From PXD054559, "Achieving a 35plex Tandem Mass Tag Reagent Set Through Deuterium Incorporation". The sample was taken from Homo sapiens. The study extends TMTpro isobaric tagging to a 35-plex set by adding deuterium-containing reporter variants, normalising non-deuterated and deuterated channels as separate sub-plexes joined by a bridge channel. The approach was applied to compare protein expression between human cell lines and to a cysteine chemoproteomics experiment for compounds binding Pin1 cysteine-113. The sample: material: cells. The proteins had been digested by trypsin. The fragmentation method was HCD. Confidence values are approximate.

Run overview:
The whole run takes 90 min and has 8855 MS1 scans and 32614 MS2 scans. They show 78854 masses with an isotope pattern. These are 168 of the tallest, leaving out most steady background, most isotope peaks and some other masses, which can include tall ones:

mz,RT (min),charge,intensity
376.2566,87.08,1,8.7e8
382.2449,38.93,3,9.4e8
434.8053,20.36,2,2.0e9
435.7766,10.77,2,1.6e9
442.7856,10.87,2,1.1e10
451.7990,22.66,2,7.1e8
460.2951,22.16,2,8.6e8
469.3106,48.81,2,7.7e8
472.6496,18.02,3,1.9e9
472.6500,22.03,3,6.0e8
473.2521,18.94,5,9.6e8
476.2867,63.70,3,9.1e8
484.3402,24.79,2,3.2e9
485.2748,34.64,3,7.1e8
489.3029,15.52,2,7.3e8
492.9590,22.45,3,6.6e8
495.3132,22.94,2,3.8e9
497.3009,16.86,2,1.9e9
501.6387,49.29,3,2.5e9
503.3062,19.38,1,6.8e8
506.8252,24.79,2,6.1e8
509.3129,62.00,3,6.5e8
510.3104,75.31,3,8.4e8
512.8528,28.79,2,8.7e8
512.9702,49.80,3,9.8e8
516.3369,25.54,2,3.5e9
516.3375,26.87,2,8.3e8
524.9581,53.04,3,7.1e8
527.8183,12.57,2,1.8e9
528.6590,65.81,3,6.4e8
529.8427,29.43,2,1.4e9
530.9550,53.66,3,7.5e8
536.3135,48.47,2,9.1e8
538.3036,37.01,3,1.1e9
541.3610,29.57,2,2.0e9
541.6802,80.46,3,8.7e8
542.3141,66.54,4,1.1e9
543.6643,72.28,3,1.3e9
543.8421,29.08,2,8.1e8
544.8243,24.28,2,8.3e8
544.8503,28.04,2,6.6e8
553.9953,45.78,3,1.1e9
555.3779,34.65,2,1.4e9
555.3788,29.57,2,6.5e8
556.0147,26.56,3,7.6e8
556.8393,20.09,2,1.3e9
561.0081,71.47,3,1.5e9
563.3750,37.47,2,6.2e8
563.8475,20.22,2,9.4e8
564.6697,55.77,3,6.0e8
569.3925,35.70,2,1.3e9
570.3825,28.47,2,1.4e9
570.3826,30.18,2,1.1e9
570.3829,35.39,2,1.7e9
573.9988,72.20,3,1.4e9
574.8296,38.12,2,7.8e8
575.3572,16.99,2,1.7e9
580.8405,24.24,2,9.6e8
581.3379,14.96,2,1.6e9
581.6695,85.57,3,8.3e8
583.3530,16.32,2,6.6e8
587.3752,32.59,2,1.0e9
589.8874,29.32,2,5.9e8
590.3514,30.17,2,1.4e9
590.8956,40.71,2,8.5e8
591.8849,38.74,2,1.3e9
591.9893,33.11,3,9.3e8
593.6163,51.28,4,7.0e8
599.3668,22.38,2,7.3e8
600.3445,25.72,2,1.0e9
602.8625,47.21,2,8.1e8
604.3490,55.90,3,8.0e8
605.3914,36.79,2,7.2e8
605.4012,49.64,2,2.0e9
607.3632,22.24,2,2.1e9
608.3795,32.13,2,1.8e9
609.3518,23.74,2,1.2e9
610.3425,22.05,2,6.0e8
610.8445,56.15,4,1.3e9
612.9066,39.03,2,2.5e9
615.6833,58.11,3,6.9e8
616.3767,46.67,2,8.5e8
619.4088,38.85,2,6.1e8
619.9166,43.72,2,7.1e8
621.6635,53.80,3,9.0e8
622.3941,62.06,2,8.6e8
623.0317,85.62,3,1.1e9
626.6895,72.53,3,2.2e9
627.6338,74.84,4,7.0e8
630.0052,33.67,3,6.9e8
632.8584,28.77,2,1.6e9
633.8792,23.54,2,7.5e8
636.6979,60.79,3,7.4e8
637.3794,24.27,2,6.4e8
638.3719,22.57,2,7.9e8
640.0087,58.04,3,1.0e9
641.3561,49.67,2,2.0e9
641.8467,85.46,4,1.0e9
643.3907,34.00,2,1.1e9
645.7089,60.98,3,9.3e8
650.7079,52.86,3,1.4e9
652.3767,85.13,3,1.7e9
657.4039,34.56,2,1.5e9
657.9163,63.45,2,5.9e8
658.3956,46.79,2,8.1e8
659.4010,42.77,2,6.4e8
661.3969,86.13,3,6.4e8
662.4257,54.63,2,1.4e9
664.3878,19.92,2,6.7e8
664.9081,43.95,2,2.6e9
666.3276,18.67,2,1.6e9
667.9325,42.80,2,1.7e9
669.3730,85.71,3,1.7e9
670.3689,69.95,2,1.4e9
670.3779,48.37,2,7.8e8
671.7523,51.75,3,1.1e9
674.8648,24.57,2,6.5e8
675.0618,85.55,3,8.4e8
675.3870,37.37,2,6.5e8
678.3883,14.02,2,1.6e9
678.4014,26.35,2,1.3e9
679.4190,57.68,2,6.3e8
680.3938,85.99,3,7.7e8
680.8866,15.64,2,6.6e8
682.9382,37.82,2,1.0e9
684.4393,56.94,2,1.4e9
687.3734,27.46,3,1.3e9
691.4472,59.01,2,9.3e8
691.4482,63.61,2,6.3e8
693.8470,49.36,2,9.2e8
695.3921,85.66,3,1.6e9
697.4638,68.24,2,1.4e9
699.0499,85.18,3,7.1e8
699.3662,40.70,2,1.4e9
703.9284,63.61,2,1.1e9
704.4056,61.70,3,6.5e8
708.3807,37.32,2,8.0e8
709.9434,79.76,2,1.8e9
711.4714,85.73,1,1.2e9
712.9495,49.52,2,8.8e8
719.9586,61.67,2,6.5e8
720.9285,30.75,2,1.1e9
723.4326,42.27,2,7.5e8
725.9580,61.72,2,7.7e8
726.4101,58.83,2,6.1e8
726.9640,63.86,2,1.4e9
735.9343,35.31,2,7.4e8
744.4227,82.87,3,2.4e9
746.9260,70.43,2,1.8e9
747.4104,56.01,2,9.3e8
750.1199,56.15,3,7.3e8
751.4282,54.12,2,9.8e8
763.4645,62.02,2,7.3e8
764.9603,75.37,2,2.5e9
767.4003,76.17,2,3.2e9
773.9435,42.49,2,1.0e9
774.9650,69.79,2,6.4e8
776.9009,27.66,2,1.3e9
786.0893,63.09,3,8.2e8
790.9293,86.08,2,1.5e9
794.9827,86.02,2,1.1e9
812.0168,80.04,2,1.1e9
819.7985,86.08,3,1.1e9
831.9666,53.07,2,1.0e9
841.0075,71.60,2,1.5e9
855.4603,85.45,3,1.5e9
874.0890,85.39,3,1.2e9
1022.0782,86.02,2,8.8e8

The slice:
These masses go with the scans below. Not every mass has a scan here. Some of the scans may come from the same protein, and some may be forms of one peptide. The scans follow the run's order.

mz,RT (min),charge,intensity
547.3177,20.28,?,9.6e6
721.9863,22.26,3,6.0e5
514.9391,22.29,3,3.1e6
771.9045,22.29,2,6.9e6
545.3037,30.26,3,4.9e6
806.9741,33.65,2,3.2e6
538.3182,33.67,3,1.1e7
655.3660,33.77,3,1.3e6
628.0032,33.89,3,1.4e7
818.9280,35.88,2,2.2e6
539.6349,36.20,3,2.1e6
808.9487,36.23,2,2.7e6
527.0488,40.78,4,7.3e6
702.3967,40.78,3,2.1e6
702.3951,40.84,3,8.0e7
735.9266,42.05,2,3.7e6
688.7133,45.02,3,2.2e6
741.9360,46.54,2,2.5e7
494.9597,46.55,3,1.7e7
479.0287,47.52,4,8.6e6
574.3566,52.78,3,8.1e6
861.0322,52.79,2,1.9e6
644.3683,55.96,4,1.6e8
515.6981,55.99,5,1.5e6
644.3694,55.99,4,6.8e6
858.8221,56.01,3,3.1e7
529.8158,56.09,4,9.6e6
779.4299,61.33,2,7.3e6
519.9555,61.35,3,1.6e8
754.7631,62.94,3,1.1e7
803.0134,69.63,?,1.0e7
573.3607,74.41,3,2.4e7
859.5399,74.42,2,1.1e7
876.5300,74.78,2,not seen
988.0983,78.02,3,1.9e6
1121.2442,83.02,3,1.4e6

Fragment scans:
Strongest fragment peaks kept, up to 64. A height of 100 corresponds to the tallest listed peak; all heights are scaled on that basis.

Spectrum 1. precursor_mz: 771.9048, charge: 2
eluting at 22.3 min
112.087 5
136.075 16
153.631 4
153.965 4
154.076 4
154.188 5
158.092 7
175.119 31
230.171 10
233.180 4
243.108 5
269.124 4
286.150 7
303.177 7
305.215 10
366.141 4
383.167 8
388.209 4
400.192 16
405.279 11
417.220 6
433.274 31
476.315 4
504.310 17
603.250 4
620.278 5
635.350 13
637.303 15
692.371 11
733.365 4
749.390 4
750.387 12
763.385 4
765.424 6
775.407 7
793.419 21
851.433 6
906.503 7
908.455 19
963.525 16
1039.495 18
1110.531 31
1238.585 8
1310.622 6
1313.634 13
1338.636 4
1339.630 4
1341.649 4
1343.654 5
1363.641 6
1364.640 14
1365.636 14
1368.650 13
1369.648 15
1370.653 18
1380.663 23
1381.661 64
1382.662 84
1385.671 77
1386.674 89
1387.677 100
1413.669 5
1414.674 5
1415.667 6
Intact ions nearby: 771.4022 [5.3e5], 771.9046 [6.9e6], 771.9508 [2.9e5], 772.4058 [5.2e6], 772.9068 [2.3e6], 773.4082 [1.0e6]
Ion assignments:
- 175.119: y1
- 303.177: y2
- 417.220: y3
- 637.303: y5
- 750.387: y6
- 851.433: y7
- 908.455: y8
- 1039.495: y9
- 1110.531: y10
- 433.274: b1
- 504.310: b2
- 635.350: b3
- 692.371: b4
- 793.419: b5
- 906.503: b6
- 963.525: b7
- 158.092: y1-NH3
- 286.150: y2-NH3
- 400.192: y3-NH3
- 620.278: y5-NH3
- 733.365: y6-NH3
- 775.407: b5-H2O
- 405.279: a1
- 476.315: a2
- 765.424: a5
- 763.385: parent-NH3++
- 112.087: Imm-R-NH3
- 136.075: Imm-Y
- 305.215: whole tag
Call: (+304.21)-QAMGTIGYNQR
Match probability: 99%
Could also be: nothing close

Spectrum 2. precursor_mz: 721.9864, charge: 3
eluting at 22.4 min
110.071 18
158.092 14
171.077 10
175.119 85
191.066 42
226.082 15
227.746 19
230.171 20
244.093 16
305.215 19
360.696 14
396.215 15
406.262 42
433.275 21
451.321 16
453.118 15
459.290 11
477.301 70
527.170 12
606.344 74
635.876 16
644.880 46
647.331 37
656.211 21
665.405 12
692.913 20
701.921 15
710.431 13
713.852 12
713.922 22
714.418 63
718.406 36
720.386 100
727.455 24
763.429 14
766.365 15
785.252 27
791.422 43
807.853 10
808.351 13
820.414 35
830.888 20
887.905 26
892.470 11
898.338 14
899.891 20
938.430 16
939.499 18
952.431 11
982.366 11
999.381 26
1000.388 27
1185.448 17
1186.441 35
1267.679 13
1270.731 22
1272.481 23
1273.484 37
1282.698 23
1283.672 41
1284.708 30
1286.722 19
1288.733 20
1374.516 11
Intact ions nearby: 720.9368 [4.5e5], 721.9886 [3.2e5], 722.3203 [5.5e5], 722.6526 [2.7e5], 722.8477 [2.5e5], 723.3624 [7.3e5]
Ion assignments:
- 191.066: y2
- 527.170: y5
- 656.211: y6
- 785.252: y7
- 898.338: y8
- 999.381: y9
- 1185.448: y11
- 1272.481: y12
- 406.262: b1
- 477.301: b2
- 606.344: b3
- 720.386: b4
- 791.422: b5
- 892.470: b6
- 244.093: y3-H2O
- 982.366: y9-NH3
- 459.290: b2-H2O
- 763.429: a5
- 305.215: whole tag
- 1000.388: y9 M+1
Call: (+304.21)-TAENATSGETLEENEAGD, carrying a sodium ion in place of a proton (+21.982 Da) at an undetermined site
Match probability: 90%
Could also be: nothing close

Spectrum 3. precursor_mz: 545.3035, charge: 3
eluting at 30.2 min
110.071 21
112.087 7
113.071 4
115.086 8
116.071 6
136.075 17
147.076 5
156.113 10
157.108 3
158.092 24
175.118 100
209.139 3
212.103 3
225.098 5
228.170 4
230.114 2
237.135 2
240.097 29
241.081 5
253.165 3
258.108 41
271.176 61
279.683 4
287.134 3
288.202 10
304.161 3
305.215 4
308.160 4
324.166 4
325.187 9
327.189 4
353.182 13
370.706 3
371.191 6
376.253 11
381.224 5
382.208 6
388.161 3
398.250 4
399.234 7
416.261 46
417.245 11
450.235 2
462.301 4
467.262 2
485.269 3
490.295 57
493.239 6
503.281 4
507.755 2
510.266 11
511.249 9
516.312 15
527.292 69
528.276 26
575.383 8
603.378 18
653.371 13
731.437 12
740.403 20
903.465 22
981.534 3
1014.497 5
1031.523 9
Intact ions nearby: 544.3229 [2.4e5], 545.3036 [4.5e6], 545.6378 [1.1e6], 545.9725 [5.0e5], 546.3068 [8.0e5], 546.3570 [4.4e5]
Ion assignments:
- 175.118: y1
- 304.161: y2
- 417.245: y3
- 516.312: y4
- 653.371: y5
- 327.189: y5++
- 740.403: y6
- 370.706: y6++
- 903.465: y7
- 1031.523: y8
- 382.208: y9+++
- 376.253: b1
- 490.295: b2
- 603.378: b3
- 731.437: b4
- 981.534: b6
- 157.108: y1-H2O
- 158.092: y1-NH3
- 287.134: y2-NH3
- 399.234: y3-H2O
- 1014.497: y8-NH3
- 507.755: y8-NH3++
- 462.301: a2
- 575.383: a3
- 209.139: int HV-CO
- 225.098: int SH
- 237.135: int HV
- 324.166: int SHV
- 388.161: int YSH
- 110.071: Imm-H
- 112.087: Imm-R-NH3
- 136.075: Imm-Y
- 305.215: whole tag
Call: (+304.21)-ANIQYSHVLER
Match probability: 99%
Could also be: nothing close

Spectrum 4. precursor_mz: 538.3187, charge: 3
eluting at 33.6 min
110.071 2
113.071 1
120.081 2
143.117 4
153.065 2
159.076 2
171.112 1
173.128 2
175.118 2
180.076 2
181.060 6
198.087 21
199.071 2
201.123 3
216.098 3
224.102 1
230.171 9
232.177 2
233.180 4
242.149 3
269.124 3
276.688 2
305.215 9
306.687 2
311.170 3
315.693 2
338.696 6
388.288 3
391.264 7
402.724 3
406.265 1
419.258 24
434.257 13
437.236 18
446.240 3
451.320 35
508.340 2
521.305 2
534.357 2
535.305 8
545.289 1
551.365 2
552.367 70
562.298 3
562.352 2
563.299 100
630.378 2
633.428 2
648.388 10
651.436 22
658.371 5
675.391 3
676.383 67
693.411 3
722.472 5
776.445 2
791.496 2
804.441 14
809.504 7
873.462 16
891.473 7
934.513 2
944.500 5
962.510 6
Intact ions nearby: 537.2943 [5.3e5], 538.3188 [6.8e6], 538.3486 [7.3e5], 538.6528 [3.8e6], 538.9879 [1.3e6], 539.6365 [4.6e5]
Ion assignments:
- 451.320: y1
- 552.367: y2
- 276.688: y2++
- 651.436: y3
- 722.472: y4
- 809.504: y5
- 434.257: b1
- 563.299: b2
- 676.383: b3
- 804.441: b4
- 891.473: b5
- 962.510: b6
- 534.357: y2-H2O
- 633.428: y3-H2O
- 791.496: y5-H2O
- 545.289: b2-H2O
- 658.371: b3-H2O
- 873.462: b5-H2O
- 944.500: b6-H2O
- 406.265: a1
- 535.305: a2
- 648.388: a3
- 776.445: a4
- 934.513: a6
- 143.117: int AV-CO
- 159.076: int SA
- 171.112: int AV
- 173.128: int VT-CO
- 198.087: int QS-H2O
- 201.123: int VT
- 216.098: int QS
- 242.149: int IQ
- 305.215: whole tag
Call: (+304.21)-EEIQSAVTK(+304.21)
Match probability: 99%
Could also be: nothing close

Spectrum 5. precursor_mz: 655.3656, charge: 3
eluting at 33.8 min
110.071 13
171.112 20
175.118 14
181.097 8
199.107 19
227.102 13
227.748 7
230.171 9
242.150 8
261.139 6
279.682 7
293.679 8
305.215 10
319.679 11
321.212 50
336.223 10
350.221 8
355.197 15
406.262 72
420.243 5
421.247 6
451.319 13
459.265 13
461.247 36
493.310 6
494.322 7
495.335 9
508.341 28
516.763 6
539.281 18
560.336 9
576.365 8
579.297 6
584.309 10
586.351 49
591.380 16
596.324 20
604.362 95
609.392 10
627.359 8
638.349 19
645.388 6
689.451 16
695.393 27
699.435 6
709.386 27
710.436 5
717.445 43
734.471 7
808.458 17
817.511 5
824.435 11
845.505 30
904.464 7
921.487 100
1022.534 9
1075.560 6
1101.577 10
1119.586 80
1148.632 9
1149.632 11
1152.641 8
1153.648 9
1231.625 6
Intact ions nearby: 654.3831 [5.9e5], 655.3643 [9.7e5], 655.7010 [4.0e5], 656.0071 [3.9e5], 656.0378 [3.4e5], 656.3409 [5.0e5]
Ion assignments:
- 175.118: y1
- 459.265: y4
- 596.324: y5
- 695.393: y6
- 824.435: y7
- 921.487: y8
- 461.247: y8++
- 1022.534: y9
- 1119.586: y10
- 406.262: b1
- 604.362: b3
- 717.445: b4
- 845.505: b5
- 579.297: y5-NH3
- 904.464: y8-NH3
- 1101.577: y10-H2O
- 586.351: b3-H2O
- 699.435: b4-H2O
- 576.365: a3
- 689.451: a4
- 817.511: a5
- 171.112: int GL
- 181.097: int PT-H2O
- 199.107: int PT
- 227.102: int PE
- 242.150: int LQ
- 110.071: Imm-H
- 305.215: whole tag
Call: (+304.21)-TPTLQPTPEVHNGLR
Match probability: 99%
Could also be: nothing close
Apparently also in the isolation window: (+304.21)-SM(+15.99)VAVMDSDTTGK(+304.21), charge 3, m/z 656.01; its peaks: y1 451.319, y2 508.341, b2 539.281, b3 638.349, b4 709.386, y4 710.436, b5 808.458

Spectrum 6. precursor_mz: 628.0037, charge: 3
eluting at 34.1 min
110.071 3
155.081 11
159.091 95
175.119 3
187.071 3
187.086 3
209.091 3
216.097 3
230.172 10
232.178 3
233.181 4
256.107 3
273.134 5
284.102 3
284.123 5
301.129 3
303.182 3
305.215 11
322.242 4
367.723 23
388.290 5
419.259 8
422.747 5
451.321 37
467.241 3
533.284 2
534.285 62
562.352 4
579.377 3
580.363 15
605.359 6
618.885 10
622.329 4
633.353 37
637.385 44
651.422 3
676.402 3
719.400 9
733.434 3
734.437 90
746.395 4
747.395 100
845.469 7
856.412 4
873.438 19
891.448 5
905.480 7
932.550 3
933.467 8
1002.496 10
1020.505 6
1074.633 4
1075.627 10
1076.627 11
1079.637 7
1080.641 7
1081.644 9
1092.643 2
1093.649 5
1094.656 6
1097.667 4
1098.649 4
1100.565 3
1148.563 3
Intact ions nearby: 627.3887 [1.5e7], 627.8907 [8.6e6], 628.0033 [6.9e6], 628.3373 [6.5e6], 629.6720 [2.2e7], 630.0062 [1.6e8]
Ion assignments:
- 451.321: y1
- 580.363: y2
- 637.385: y3
- 734.437: y4
- 367.723: y4++
- 419.259: b1
- 534.285: b2
- 633.353: b3
- 747.395: b4
- 1020.505: b6
- 1148.563: b7
- 562.352: y2-H2O
- 845.469: y5-NH3
- 422.747: y5-H2O++
- 1002.496: b6-H2O
- 605.359: a3
- 719.400: a4
- 622.329: parent-NH3+++
- 155.081: int PG
- 187.071: int GE
- 216.097: int SQ
- 273.134: int NW-CO
- 284.123: int PGE
- 301.129: int NW
- 159.091: Imm-W
- 305.215: whole tag
Call: (+304.21)-NDVNWSQPGEK(+304.21)
Match probability: 99%
Could also be: nothing close

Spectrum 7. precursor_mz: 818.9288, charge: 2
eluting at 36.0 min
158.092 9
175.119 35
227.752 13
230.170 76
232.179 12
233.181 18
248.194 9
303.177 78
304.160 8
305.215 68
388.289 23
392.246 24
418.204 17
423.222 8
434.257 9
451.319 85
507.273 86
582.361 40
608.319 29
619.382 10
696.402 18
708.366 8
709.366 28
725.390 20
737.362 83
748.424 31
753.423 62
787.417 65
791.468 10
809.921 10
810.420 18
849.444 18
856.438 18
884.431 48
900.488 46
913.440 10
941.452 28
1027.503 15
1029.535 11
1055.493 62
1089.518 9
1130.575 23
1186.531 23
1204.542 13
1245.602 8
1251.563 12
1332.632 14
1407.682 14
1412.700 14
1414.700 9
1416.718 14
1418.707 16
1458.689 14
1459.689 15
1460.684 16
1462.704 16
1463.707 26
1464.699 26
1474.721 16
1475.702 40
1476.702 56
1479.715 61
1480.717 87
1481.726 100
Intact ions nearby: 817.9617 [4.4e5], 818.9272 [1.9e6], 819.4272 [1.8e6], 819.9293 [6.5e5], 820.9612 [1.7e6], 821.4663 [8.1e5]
Ion assignments:
- 451.319: y1
- 582.361: y2
- 696.402: y3
- 753.423: y4
- 900.488: y5
- 1029.535: y6
- 1130.575: y7
- 1245.602: y8
- 392.246: b1
- 507.273: b2
- 608.319: b3
- 737.362: b4
- 884.431: b5
- 941.452: b6
- 1055.493: b7
- 1186.531: b8
- 709.366: a4
- 856.438: a5
- 1027.503: a7
- 809.921: parent-H2O++
- 810.420: parent-NH3++
- 305.215: whole tag
Call: (+304.21)-SDTEFGNMK(+304.21)
Match probability: 99%
Could also be: nothing close

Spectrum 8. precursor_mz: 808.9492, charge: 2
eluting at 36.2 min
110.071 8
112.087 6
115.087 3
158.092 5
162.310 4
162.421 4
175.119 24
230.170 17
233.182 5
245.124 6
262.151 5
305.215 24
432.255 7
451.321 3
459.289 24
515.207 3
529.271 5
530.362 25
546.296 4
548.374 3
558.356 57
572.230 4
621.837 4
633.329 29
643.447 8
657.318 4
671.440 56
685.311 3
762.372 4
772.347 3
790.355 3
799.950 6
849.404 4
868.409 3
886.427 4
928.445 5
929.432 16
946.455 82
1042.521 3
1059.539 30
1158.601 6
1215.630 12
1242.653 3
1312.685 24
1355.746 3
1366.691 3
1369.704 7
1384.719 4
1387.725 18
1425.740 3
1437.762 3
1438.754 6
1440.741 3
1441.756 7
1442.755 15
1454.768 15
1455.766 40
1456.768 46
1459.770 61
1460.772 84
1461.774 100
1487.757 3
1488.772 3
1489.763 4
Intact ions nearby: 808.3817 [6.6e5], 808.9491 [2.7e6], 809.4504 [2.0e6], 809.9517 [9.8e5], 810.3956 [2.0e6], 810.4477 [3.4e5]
Ion assignments:
- 175.119: y1
- 262.151: y2
- 432.255: y4
- 546.296: y5
- 633.329: y6
- 762.372: y7
- 849.404: y8
- 946.455: y9
- 1059.539: y10
- 1158.601: y11
- 1215.630: y12
- 459.289: b2
- 558.356: b3
- 671.440: b4
- 1242.653: b10
- 1355.746: b11
- 158.092: y1-NH3
- 245.124: y2-NH3
- 529.271: y5-NH3
- 928.445: y9-H2O
- 929.432: y9-NH3
- 1042.521: y10-NH3
- 1425.740: b12-NH3
- 530.362: a3
- 643.447: a4
- 799.950: parent-H2O++
- 515.207: int PSESN
- 572.230: int PSESNG
- 112.087: Imm-R-NH3
- 305.215: whole tag
Call: (+304.21)-PGVIPSESNGLSR
Match probability: 99%
Could also be: nothing close

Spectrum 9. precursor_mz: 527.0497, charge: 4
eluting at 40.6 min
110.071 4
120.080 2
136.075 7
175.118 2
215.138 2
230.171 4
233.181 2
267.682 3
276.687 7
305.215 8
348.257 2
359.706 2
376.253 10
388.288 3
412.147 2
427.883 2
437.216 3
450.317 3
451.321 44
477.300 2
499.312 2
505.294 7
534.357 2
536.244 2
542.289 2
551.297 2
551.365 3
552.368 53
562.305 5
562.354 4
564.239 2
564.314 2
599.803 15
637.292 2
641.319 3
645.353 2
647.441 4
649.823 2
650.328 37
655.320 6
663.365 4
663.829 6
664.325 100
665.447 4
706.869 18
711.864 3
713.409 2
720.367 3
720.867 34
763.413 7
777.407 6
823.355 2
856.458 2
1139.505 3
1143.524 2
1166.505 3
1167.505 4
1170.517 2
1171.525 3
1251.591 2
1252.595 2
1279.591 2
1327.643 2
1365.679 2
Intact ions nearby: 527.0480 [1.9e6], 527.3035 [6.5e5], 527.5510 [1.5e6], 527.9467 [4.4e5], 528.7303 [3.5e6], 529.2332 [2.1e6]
Ion assignments:
- 451.321: y1
- 552.368: y2
- 276.687: y2++
- 665.447: y3
- 376.253: b1
- 505.294: b2
- 663.365: b4
- 542.289: b7++
- 599.803: b8++
- 1327.643: b9
- 664.325: b9++
- 720.867: b10++
- 777.407: b11++
- 534.357: y2-H2O
- 267.682: y2-H2O++
- 647.441: y3-H2O
- 856.458: y12-H2O++
- 645.353: b4-H2O
- 655.320: b9-H2O++
- 711.864: b10-H2O++
- 348.257: a1
- 477.300: a2
- 215.138: int LT
- 536.244: int TYRD
- 564.239: int YRDE
- 136.075: Imm-Y
- 305.215: whole tag
Call: (+304.21)-AEGTTYRDELLTK(+304.21)
Match probability: 99%
Could also be: nothing close

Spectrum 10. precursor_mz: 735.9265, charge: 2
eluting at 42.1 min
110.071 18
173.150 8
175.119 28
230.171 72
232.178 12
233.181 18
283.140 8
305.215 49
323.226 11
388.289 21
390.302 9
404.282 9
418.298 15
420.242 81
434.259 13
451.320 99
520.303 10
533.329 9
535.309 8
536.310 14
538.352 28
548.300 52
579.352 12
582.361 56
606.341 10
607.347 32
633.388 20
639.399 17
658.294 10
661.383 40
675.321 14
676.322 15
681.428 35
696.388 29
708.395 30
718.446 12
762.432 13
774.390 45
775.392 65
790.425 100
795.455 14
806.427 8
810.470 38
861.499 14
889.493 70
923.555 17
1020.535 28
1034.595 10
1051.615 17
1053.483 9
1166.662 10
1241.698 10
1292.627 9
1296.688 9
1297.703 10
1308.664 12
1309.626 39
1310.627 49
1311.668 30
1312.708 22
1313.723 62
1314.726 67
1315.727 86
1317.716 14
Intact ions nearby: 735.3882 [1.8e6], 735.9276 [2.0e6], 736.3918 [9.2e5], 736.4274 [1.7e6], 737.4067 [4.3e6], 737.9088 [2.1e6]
Ion assignments:
- 451.320: y1
- 582.361: y2
- 681.428: y3
- 810.470: y4
- 923.555: y5
- 1051.615: y6
- 420.242: b1
- 548.300: b2
- 661.383: b3
- 790.425: b4
- 889.493: b5
- 1020.535: b6
- 1034.595: y6-NH3
- 520.303: a2
- 633.388: a3
- 762.432: a4
- 861.499: a5
- 305.215: whole tag
Call: (+304.21)-DQIEVMK(+304.21)
Match probability: 99%
Could also be: nothing close

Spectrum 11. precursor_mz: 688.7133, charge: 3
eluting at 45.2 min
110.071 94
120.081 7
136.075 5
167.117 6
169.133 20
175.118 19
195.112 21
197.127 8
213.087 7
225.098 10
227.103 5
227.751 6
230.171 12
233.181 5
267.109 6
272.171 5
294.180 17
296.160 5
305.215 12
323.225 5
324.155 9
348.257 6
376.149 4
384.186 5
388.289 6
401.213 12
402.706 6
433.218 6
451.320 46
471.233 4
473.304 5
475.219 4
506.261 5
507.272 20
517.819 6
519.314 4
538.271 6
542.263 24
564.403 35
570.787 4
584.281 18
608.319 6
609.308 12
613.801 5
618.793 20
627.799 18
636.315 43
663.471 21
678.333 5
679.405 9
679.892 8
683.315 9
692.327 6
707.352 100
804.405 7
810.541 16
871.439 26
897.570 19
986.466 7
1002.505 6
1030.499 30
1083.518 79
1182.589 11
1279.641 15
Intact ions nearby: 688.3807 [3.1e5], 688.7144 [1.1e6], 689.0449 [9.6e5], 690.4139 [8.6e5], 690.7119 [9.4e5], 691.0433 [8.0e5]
Ion assignments:
- 451.320: y1
- 564.403: y2
- 663.471: y3
- 810.541: y4
- 897.570: y5
- 517.819: y6++
- 507.272: b2
- 636.315: b3
- 707.352: b4
- 804.405: b5
- 1030.499: b7
- 584.281: b8++
- 627.799: b9++
- 618.793: b9-H2O++
- 692.327: b10-H2O++
- 608.319: a3
- 1002.505: a7
- 167.117: int PP-CO
- 195.112: int PP
- 225.098: int HS
- 227.103: int PE
- 267.109: int EH
- 324.155: int PPE
- 471.233: int HSFV
- 110.071: Imm-H
- 120.081: Imm-F
- 305.215: whole tag
Call: (+304.21)-SDEAPPEHSFVLK(+304.21)
Match probability: 99%
Could also be: nothing close

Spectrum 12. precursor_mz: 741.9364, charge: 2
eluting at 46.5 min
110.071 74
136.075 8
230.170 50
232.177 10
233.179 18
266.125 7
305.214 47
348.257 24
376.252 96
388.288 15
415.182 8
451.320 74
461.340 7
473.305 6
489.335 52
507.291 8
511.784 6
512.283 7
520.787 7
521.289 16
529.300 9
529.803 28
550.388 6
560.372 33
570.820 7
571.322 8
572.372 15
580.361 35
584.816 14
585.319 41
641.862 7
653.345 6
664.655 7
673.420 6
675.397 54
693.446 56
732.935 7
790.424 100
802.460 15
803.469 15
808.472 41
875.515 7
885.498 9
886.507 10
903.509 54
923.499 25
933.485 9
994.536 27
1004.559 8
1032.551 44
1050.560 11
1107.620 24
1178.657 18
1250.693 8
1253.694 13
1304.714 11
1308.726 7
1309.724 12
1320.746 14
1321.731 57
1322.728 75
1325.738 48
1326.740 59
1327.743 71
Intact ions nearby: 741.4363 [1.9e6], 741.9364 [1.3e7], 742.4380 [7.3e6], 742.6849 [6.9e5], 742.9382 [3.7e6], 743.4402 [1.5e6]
Ion assignments:
- 451.320: y1
- 580.361: y2
- 693.446: y3
- 808.472: y4
- 923.499: y5
- 994.536: y6
- 1107.620: y7
- 376.252: b1
- 489.335: b2
- 560.372: b3
- 675.397: b4
- 790.424: b5
- 903.509: b6
- 1032.551: b7
- 885.498: b6-H2O
- 348.257: a1
- 461.340: a2
- 875.515: a6
- 1004.559: a7
- 732.935: parent-H2O++
- 415.182: int LADD
- 305.214: whole tag
- 886.507: b6-H2O M+1
Call: (+304.21)-ALADDLEK(+304.21)
Match probability: 99%
Could also be: nothing close

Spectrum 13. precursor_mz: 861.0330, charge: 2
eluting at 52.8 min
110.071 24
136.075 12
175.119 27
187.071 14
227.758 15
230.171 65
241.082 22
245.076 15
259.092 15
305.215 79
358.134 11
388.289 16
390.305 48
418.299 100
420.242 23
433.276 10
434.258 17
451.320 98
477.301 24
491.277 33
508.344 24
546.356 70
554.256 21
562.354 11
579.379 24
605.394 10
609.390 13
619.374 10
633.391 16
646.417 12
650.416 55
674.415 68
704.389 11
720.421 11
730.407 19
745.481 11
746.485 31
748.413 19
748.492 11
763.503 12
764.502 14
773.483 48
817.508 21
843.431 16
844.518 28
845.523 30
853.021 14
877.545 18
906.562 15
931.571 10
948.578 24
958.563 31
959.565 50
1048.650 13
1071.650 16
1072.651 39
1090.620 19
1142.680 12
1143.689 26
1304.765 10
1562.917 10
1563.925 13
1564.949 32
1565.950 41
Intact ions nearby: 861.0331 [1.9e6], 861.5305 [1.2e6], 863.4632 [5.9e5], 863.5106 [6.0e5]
Ion assignments:
- 451.320: y1
- 579.379: y2
- 650.416: y3
- 763.503: y4
- 877.545: y5
- 948.578: y6
- 418.299: b1
- 546.356: b2
- 674.415: b3
- 773.483: b4
- 844.518: b5
- 958.563: b6
- 1071.650: b7
- 1142.680: b8
- 562.354: y2-NH3
- 633.391: y3-NH3
- 390.305: a1
- 646.417: a3
- 305.215: whole tag
- 845.523: b5 M+1
Call: (+304.21)-IQQVANIAQK(+304.21)
Match probability: 99%
Could also be: nothing close

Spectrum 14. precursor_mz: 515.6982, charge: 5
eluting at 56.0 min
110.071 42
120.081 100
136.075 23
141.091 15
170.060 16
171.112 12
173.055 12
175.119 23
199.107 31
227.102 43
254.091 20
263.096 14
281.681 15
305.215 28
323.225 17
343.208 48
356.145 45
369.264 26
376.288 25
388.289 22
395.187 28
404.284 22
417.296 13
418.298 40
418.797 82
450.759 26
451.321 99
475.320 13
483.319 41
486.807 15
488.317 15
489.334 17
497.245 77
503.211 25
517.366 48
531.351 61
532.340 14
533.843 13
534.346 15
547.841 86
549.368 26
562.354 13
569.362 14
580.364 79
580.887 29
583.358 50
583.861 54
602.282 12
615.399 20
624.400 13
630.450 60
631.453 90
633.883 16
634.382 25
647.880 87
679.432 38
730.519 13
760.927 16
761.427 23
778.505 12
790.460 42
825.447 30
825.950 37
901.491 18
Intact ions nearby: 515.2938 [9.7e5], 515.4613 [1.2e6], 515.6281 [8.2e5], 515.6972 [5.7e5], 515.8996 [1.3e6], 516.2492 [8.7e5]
Ion assignments:
- 451.321: y1
- 580.364: y2
- 679.432: y3
- 778.505: y4
- 369.264: b1++
- 418.797: b2++
- 483.319: b3++
- 547.841: b4++
- 583.358: b5++
- 647.880: b6++
- 760.927: b8++
- 825.447: b9++
- 562.354: y2-H2O
- 281.681: y2-H2O++
- 356.145: int EPE
- 503.211: int PEEF
- 602.282: int PEEFV
- 120.081: Imm-F
- 305.215: whole tag
- 583.861: b5++ M+1
- 761.427: b8++ M+1
- 825.950: b9++ M+1
Call: (+304.21)-K(+304.21)VEEAEPEEFVVEK(+304.21)
Match probability: 90%
Could also be: nothing close

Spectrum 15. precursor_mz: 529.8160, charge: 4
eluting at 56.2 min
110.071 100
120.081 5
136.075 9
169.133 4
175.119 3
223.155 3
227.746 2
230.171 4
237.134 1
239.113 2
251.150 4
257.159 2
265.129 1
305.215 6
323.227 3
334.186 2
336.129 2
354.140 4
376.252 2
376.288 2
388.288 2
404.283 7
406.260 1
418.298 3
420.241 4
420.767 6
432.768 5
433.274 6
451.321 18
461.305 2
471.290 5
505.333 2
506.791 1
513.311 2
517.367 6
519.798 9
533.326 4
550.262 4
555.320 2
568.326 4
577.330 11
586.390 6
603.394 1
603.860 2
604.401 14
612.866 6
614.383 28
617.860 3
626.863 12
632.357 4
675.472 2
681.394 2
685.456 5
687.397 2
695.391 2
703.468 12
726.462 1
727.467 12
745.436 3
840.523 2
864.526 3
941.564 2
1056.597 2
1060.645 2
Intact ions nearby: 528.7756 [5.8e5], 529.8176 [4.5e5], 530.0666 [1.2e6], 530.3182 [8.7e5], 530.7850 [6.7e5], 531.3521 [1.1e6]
Ion assignments:
- 451.321: y1
- 614.383: y2
- 727.467: y3
- 864.526: y4
- 432.768: y4++
- 1060.645: y6
- 404.283: b1
- 517.367: b2
- 604.401: b3
- 703.468: b4
- 840.523: b5
- 420.767: b5++
- 941.564: b6
- 471.290: b6++
- 1056.597: b7
- 577.330: b8++
- 626.863: b9++
- 695.391: b10++
- 586.390: b3-H2O
- 685.456: b4-H2O
- 519.798: b7-H2O++
- 568.326: b8-H2O++
- 617.860: b9-H2O++
- 376.288: a1
- 675.472: a4
- 223.155: int HL-CO
- 237.134: int VH
- 239.113: int HT
- 251.150: int HL
- 334.186: int PVH
- 336.129: int HTD-H2O
- 354.140: int HTD
- 110.071: Imm-H
- 136.075: Imm-Y
- 305.215: whole tag
Call: (+304.21)-VLSVHTDPVHLYK(+304.21)
Match probability: 99%
Could also be: nothing close

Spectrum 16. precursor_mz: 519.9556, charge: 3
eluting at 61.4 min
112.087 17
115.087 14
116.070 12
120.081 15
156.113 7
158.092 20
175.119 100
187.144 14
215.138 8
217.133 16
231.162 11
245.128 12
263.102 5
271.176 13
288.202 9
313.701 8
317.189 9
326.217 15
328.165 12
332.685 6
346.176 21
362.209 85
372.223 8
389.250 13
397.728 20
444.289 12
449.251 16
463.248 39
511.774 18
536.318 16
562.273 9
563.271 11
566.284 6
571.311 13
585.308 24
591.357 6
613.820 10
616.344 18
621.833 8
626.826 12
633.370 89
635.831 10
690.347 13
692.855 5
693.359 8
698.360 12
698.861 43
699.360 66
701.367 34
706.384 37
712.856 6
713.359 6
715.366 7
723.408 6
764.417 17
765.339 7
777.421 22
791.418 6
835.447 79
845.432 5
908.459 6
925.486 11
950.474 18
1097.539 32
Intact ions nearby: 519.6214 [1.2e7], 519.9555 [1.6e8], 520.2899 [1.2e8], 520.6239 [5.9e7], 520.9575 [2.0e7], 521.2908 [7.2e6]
Ion assignments:
- 175.119: y1
- 288.202: y2
- 389.250: y3
- 536.318: y4
- 633.370: y5
- 317.189: y5++
- 764.417: y6
- 835.447: y7
- 950.474: y8
- 1097.539: y9
- 231.162: b1++
- 723.408: b3
- 362.209: b3++
- 397.728: b4++
- 925.486: b5
- 463.248: b5++
- 511.774: b6++
- 585.308: b7++
- 635.831: b8++
- 158.092: y1-NH3
- 271.176: y2-NH3
- 372.223: y3-NH3
- 616.344: y5-NH3
- 591.357: b2-NH3
- 706.384: b3-NH3
- 777.421: b4-NH3
- 908.459: b5-NH3
- 626.826: b8-H2O++
- 187.144: int TL-CO
- 215.138: int TL
- 217.133: int PF-CO
- 245.128: int PF
- 263.102: int FD
- 328.165: int PFT-H2O
- 346.176: int PFT
- 112.087: Imm-R-NH3
- 120.081: Imm-F
Call: (+304.21)-RFDAMPFTLR
Match probability: 99%
Could also be: nothing close

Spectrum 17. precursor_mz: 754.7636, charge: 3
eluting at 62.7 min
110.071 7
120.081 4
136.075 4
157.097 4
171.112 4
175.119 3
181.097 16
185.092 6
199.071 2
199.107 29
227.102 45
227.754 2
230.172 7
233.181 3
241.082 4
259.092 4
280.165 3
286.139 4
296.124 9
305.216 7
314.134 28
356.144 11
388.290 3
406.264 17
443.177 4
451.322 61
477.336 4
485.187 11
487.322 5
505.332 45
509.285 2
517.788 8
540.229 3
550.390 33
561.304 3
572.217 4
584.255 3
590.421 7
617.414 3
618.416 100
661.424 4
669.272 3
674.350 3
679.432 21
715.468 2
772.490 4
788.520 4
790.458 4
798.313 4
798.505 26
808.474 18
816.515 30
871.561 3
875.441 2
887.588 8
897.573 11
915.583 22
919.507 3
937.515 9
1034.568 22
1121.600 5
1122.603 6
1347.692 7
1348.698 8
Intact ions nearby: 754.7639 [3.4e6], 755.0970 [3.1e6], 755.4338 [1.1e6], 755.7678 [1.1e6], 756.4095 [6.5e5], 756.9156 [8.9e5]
Ion assignments:
- 451.322: y1
- 550.390: y2
- 679.432: y3
- 808.474: y4
- 937.515: y5
- 1034.568: y6
- 517.788: y6++
- 1121.600: y7
- 561.304: y7++
- 1347.692: y9
- 674.350: y9++
- 406.264: b1
- 505.332: b2
- 618.416: b3
- 715.468: b4
- 816.515: b5
- 915.583: b6
- 661.424: y3-H2O
- 790.458: y4-H2O
- 919.507: y5-H2O
- 487.322: b2-H2O
- 798.505: b5-H2O
- 897.573: b6-H2O
- 477.336: a2
- 590.421: a3
- 788.520: a5
- 887.588: a6
- 157.097: int SP-CO
- 171.112: int PT-CO
- 181.097: int PT-H2O
- 185.092: int SP
- 199.107: int PT
- 227.102: int PE
- 241.082: int EE-H2O
- 259.092: int EE
- 296.124: int PES-H2O
- 314.134: int PES
- 356.144: int PEE
- 443.177: int ESPE
- 485.187: int PEEE
- 540.229: int PESPE
- 584.255: int PEEEV
- 669.272: int PESPEE
- 305.216: whole tag
- 1122.603: y7 M+1
- 1348.698: y9 M+1
Call: (+304.21)-TVLPTVPESPEEEVK(+304.21)
Match probability: 99%
Could also be: nothing close

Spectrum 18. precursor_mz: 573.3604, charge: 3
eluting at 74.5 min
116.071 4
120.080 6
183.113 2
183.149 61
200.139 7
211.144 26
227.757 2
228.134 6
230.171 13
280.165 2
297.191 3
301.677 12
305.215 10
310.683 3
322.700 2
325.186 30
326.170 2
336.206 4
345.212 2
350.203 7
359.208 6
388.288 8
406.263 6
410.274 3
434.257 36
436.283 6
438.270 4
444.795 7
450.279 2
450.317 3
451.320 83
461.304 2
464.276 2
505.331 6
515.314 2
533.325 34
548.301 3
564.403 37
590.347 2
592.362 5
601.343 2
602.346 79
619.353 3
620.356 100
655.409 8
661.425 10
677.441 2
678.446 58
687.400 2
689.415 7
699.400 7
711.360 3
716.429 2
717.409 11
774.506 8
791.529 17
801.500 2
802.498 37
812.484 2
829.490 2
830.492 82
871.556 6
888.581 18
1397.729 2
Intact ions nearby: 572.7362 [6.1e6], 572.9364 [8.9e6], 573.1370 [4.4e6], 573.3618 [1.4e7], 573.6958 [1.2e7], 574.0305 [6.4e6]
Ion assignments:
- 451.320: y1
- 564.403: y2
- 678.446: y3
- 791.529: y4
- 888.581: y5
- 444.795: y5++
- 434.257: b1
- 533.325: b2
- 620.356: b3
- 717.409: b4
- 830.492: b5
- 661.425: y3-NH3
- 774.506: y4-NH3
- 871.556: y5-NH3
- 436.283: y5-NH3++
- 515.314: b2-H2O
- 602.346: b3-H2O
- 699.400: b4-H2O
- 812.484: b5-H2O
- 406.263: a1
- 505.331: a2
- 592.362: a3
- 689.415: a4
- 802.498: a5
- 183.149: int PL-CO
- 200.139: int LN-CO
- 211.144: int PL
- 228.134: int LN
- 325.186: int PLN
- 438.270: int LPLN
- 305.215: whole tag
Call: (+304.21)-EVSPLPLNLK(+304.21)
Match probability: 99%
Could also be: nothing close

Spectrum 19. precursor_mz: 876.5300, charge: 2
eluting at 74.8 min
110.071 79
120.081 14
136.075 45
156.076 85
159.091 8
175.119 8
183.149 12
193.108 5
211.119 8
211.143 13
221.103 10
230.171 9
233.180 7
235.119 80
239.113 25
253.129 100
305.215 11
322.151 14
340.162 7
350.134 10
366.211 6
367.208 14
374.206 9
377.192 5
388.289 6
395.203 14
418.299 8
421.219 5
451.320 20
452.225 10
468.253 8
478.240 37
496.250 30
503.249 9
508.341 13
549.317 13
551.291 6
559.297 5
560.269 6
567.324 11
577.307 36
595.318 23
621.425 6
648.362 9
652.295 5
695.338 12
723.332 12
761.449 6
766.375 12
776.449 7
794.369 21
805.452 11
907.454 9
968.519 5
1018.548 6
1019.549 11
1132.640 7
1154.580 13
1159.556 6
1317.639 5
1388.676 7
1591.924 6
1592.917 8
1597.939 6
Ion assignments:
- 451.320: y1
- 508.341: y2
- 621.425: y3
- 648.362: b4
- 761.449: b5
- 1018.548: b7
- 305.215: whole tag
Call: (+304.21)-GQSALQEILGK(+304.21)
Match probability: 90%
Could also be: nothing close

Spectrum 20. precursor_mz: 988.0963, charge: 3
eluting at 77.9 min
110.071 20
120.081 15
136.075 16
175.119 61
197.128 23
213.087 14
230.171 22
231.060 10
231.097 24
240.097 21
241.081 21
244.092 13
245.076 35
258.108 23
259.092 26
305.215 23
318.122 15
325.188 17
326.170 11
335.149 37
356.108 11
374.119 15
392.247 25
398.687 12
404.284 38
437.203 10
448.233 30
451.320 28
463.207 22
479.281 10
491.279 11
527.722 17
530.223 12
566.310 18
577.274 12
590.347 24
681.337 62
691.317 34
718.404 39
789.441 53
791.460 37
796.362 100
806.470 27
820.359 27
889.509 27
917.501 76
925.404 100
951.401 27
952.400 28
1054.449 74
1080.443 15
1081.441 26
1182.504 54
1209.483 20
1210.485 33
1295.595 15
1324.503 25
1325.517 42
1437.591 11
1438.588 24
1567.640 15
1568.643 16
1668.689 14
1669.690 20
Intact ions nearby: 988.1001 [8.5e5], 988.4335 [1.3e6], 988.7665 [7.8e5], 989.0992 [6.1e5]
Ion assignments:
- 175.119: y1
- 335.149: y2
- 448.233: y3
- 577.274: y4
- 691.317: y5
- 820.359: y6
- 951.401: y7
- 1080.443: y8
- 1209.483: y9
- 1324.503: y10
- 1437.591: y11
- 392.247: b1
- 479.281: b2
- 566.310: b3
- 681.337: b4
- 796.362: b5
- 925.404: b6
- 1054.449: b7
- 1182.504: b8
- 1295.595: b9
- 318.122: y2-NH3
- 213.087: int TE-H2O
- 231.060: int DD
- 231.097: int TE
- 240.097: int EQ-H2O
- 241.081: int EE-H2O
- 244.092: int EN
- 245.076: int DE
- 258.108: int EQ
- 259.092: int EE
- 356.108: int DEE-H2O
- 374.119: int DEE
- 305.215: whole tag
- 952.400: y7 M+1
Call: (+304.21)-SSSDDEEQLTELDEEMENEIC(+57.02)R
Match probability: 99%
Could also be: nothing close

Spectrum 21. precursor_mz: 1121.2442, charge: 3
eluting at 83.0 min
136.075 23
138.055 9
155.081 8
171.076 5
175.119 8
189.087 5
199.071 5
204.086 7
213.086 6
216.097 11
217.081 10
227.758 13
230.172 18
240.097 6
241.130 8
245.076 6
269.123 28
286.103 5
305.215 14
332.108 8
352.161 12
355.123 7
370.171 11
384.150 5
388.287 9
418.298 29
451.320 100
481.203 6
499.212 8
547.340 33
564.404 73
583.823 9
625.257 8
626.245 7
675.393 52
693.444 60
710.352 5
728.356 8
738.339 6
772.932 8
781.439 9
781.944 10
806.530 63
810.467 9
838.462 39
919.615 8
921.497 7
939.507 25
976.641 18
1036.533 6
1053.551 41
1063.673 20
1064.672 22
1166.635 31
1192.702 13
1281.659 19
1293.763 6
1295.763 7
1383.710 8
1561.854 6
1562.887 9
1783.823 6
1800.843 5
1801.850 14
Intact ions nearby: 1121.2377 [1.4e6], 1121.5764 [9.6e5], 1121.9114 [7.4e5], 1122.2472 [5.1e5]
Ion assignments:
- 451.320: y1
- 564.404: y2
- 693.444: y3
- 806.530: y4
- 919.615: y5
- 976.641: y6
- 1063.673: y7
- 1192.702: y8
- 1293.763: y9
- 1561.854: y12
- 781.439: y12++
- 418.298: b1
- 547.340: b2
- 675.393: b3
- 838.462: b4
- 939.507: b5
- 1053.551: b6
- 1166.635: b7
- 1281.659: b8
- 1800.843: b13
- 772.932: y12-NH3++
- 921.497: b5-H2O
- 1036.533: b6-NH3
- 1783.823: b13-NH3
- 810.467: a4
- 155.081: int PG
- 171.076: int TS-H2O
- 189.087: int TS
- 199.071: int DT-H2O
- 213.086: int DP
- 216.097: int TN
- 217.081: int DT
- 245.076: int ED
- 269.123: int PGN
- 332.108: int SED
- 370.171: int PGNT
- 384.150: int DPGN
- 499.212: int PGNTE
- 136.075: Imm-Y
- 305.215: whole tag
- 781.944: y12++ M+1
- 1064.672: y7 M+1
Call: (+304.21)-LEQYTNIDTSSEDPGNTESGILELK(+304.21)
Match probability: 99%
Could also be: nothing close

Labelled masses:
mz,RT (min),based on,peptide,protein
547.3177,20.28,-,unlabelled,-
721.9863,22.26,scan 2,"(+304.21)-TAENATSGETLEENEAGD, carrying a sodium ion in place of a proton (+21.982 Da) at an undetermined site",PA2G4
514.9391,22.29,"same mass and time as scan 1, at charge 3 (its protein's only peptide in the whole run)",(+304.21)-QAMGTIGYNQR,POLR3B (rests on one peptide)
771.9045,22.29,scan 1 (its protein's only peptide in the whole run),(+304.21)-QAMGTIGYNQR,POLR3B (rests on one peptide)
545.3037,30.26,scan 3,(+304.21)-ANIQYSHVLER,DYNC2H1
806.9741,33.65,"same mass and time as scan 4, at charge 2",(+304.21)-EEIQSAVTK(+304.21),IQGAP3
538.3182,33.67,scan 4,(+304.21)-EEIQSAVTK(+304.21),IQGAP3
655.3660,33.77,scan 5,(+304.21)-TPTLQPTPEVHNGLR,ZC3H11A (or a close relative)
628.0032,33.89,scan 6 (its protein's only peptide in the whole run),(+304.21)-NDVNWSQPGEK(+304.21),PICALM (rests on one peptide)
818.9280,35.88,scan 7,(+304.21)-SDTEFGNMK(+304.21),USP1
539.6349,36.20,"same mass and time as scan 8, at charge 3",(+304.21)-PGVIPSESNGLSR,USP1
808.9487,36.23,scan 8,(+304.21)-PGVIPSESNGLSR,USP1
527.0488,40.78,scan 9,(+304.21)-AEGTTYRDELLTK(+304.21),AP3D1
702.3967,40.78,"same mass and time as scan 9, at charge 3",(+304.21)-AEGTTYRDELLTK(+304.21),AP3D1
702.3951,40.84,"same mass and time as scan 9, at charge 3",(+304.21)-AEGTTYRDELLTK(+304.21),AP3D1
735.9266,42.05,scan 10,(+304.21)-DQIEVMK(+304.21),DYNC2H1
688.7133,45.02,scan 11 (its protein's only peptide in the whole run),(+304.21)-SDEAPPEHSFVLK(+304.21),SSH2 (rests on one peptide)
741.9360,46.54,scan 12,(+304.21)-ALADDLEK(+304.21),SAAL1
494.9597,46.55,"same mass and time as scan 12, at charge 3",(+304.21)-ALADDLEK(+304.21),SAAL1
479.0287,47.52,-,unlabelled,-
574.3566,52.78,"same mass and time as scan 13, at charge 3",(+304.21)-IQQVANIAQK(+304.21),DYNC2H1
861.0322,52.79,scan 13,(+304.21)-IQQVANIAQK(+304.21),DYNC2H1
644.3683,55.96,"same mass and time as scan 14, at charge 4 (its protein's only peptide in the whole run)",(+304.21)-K(+304.21)VEEAEPEEFVVEK(+304.21),CBX3 (rests on one peptide)
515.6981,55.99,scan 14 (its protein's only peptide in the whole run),(+304.21)-K(+304.21)VEEAEPEEFVVEK(+304.21),CBX3 (rests on one peptide)
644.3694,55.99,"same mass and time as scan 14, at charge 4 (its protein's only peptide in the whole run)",(+304.21)-K(+304.21)VEEAEPEEFVVEK(+304.21),CBX3 (rests on one peptide)
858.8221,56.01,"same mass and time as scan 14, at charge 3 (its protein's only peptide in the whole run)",(+304.21)-K(+304.21)VEEAEPEEFVVEK(+304.21),CBX3 (rests on one peptide)
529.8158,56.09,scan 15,(+304.21)-VLSVHTDPVHLYK(+304.21),IQGAP3
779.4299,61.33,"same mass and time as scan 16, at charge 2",(+304.21)-RFDAMPFTLR,PA2G4
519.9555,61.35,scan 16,(+304.21)-RFDAMPFTLR,PA2G4
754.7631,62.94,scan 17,(+304.21)-TVLPTVPESPEEEVK(+304.21),ZC3H11A
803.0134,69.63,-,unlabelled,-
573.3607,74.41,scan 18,(+304.21)-EVSPLPLNLK(+304.21),DYNC2H1
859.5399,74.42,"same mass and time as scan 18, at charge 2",(+304.21)-EVSPLPLNLK(+304.21),DYNC2H1
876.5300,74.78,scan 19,(+304.21)-GQSALQEILGK(+304.21),IQGAP3
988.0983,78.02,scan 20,(+304.21)-SSSDDEEQLTELDEEMENEIC(+57.02)R,SAAL1
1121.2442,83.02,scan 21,(+304.21)-LEQYTNIDTSSEDPGNTESGILELK(+304.21),DYNC2H1

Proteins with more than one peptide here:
- Scans 2 and 16: 2 peptides of Proliferation-associated protein 2G4 (PA2G4, Q9UQ80). These scans cover residues 272-281 and 377-394 of its 394 residues.
- Scans 3, 10, 13, 18 and 21: 5 peptides of Cytoplasmic dynein 2 heavy chain 1 (DYNC2H1, Q8NCM8). These scans cover residues 600-609, 1031-1037, 1571-1595, 3095-3105 and 3702-3711 of its 4307 residues.
- Scans 4, 15 and 19: 3 peptides of Ras GTPase-activating-like protein IQGAP3 (IQGAP3, Q86VI3). These scans cover residues 708-716, 1048-1058 and 1068-1080 of its 1631 residues.
- Scans 5 and 17: 2 peptides of Zinc finger CCCH domain-containing protein 11A (ZC3H11A, O75152). These scans cover residues 100-114 and 179-193 of its 810 residues. 1 of the peptides could also come from a close relative.
- Scans 7 and 8: 2 peptides of Ubiquitin carboxyl-terminal hydrolase 1 (USP1, O94782). These scans cover residues 2-14 and 273-281 of its 785 residues.
- Scans 12 and 20: 2 peptides of Protein SAAL1 (SAAL1, Q96ER3). These scans cover residues 54-75 and 458-465 of its 474 residues.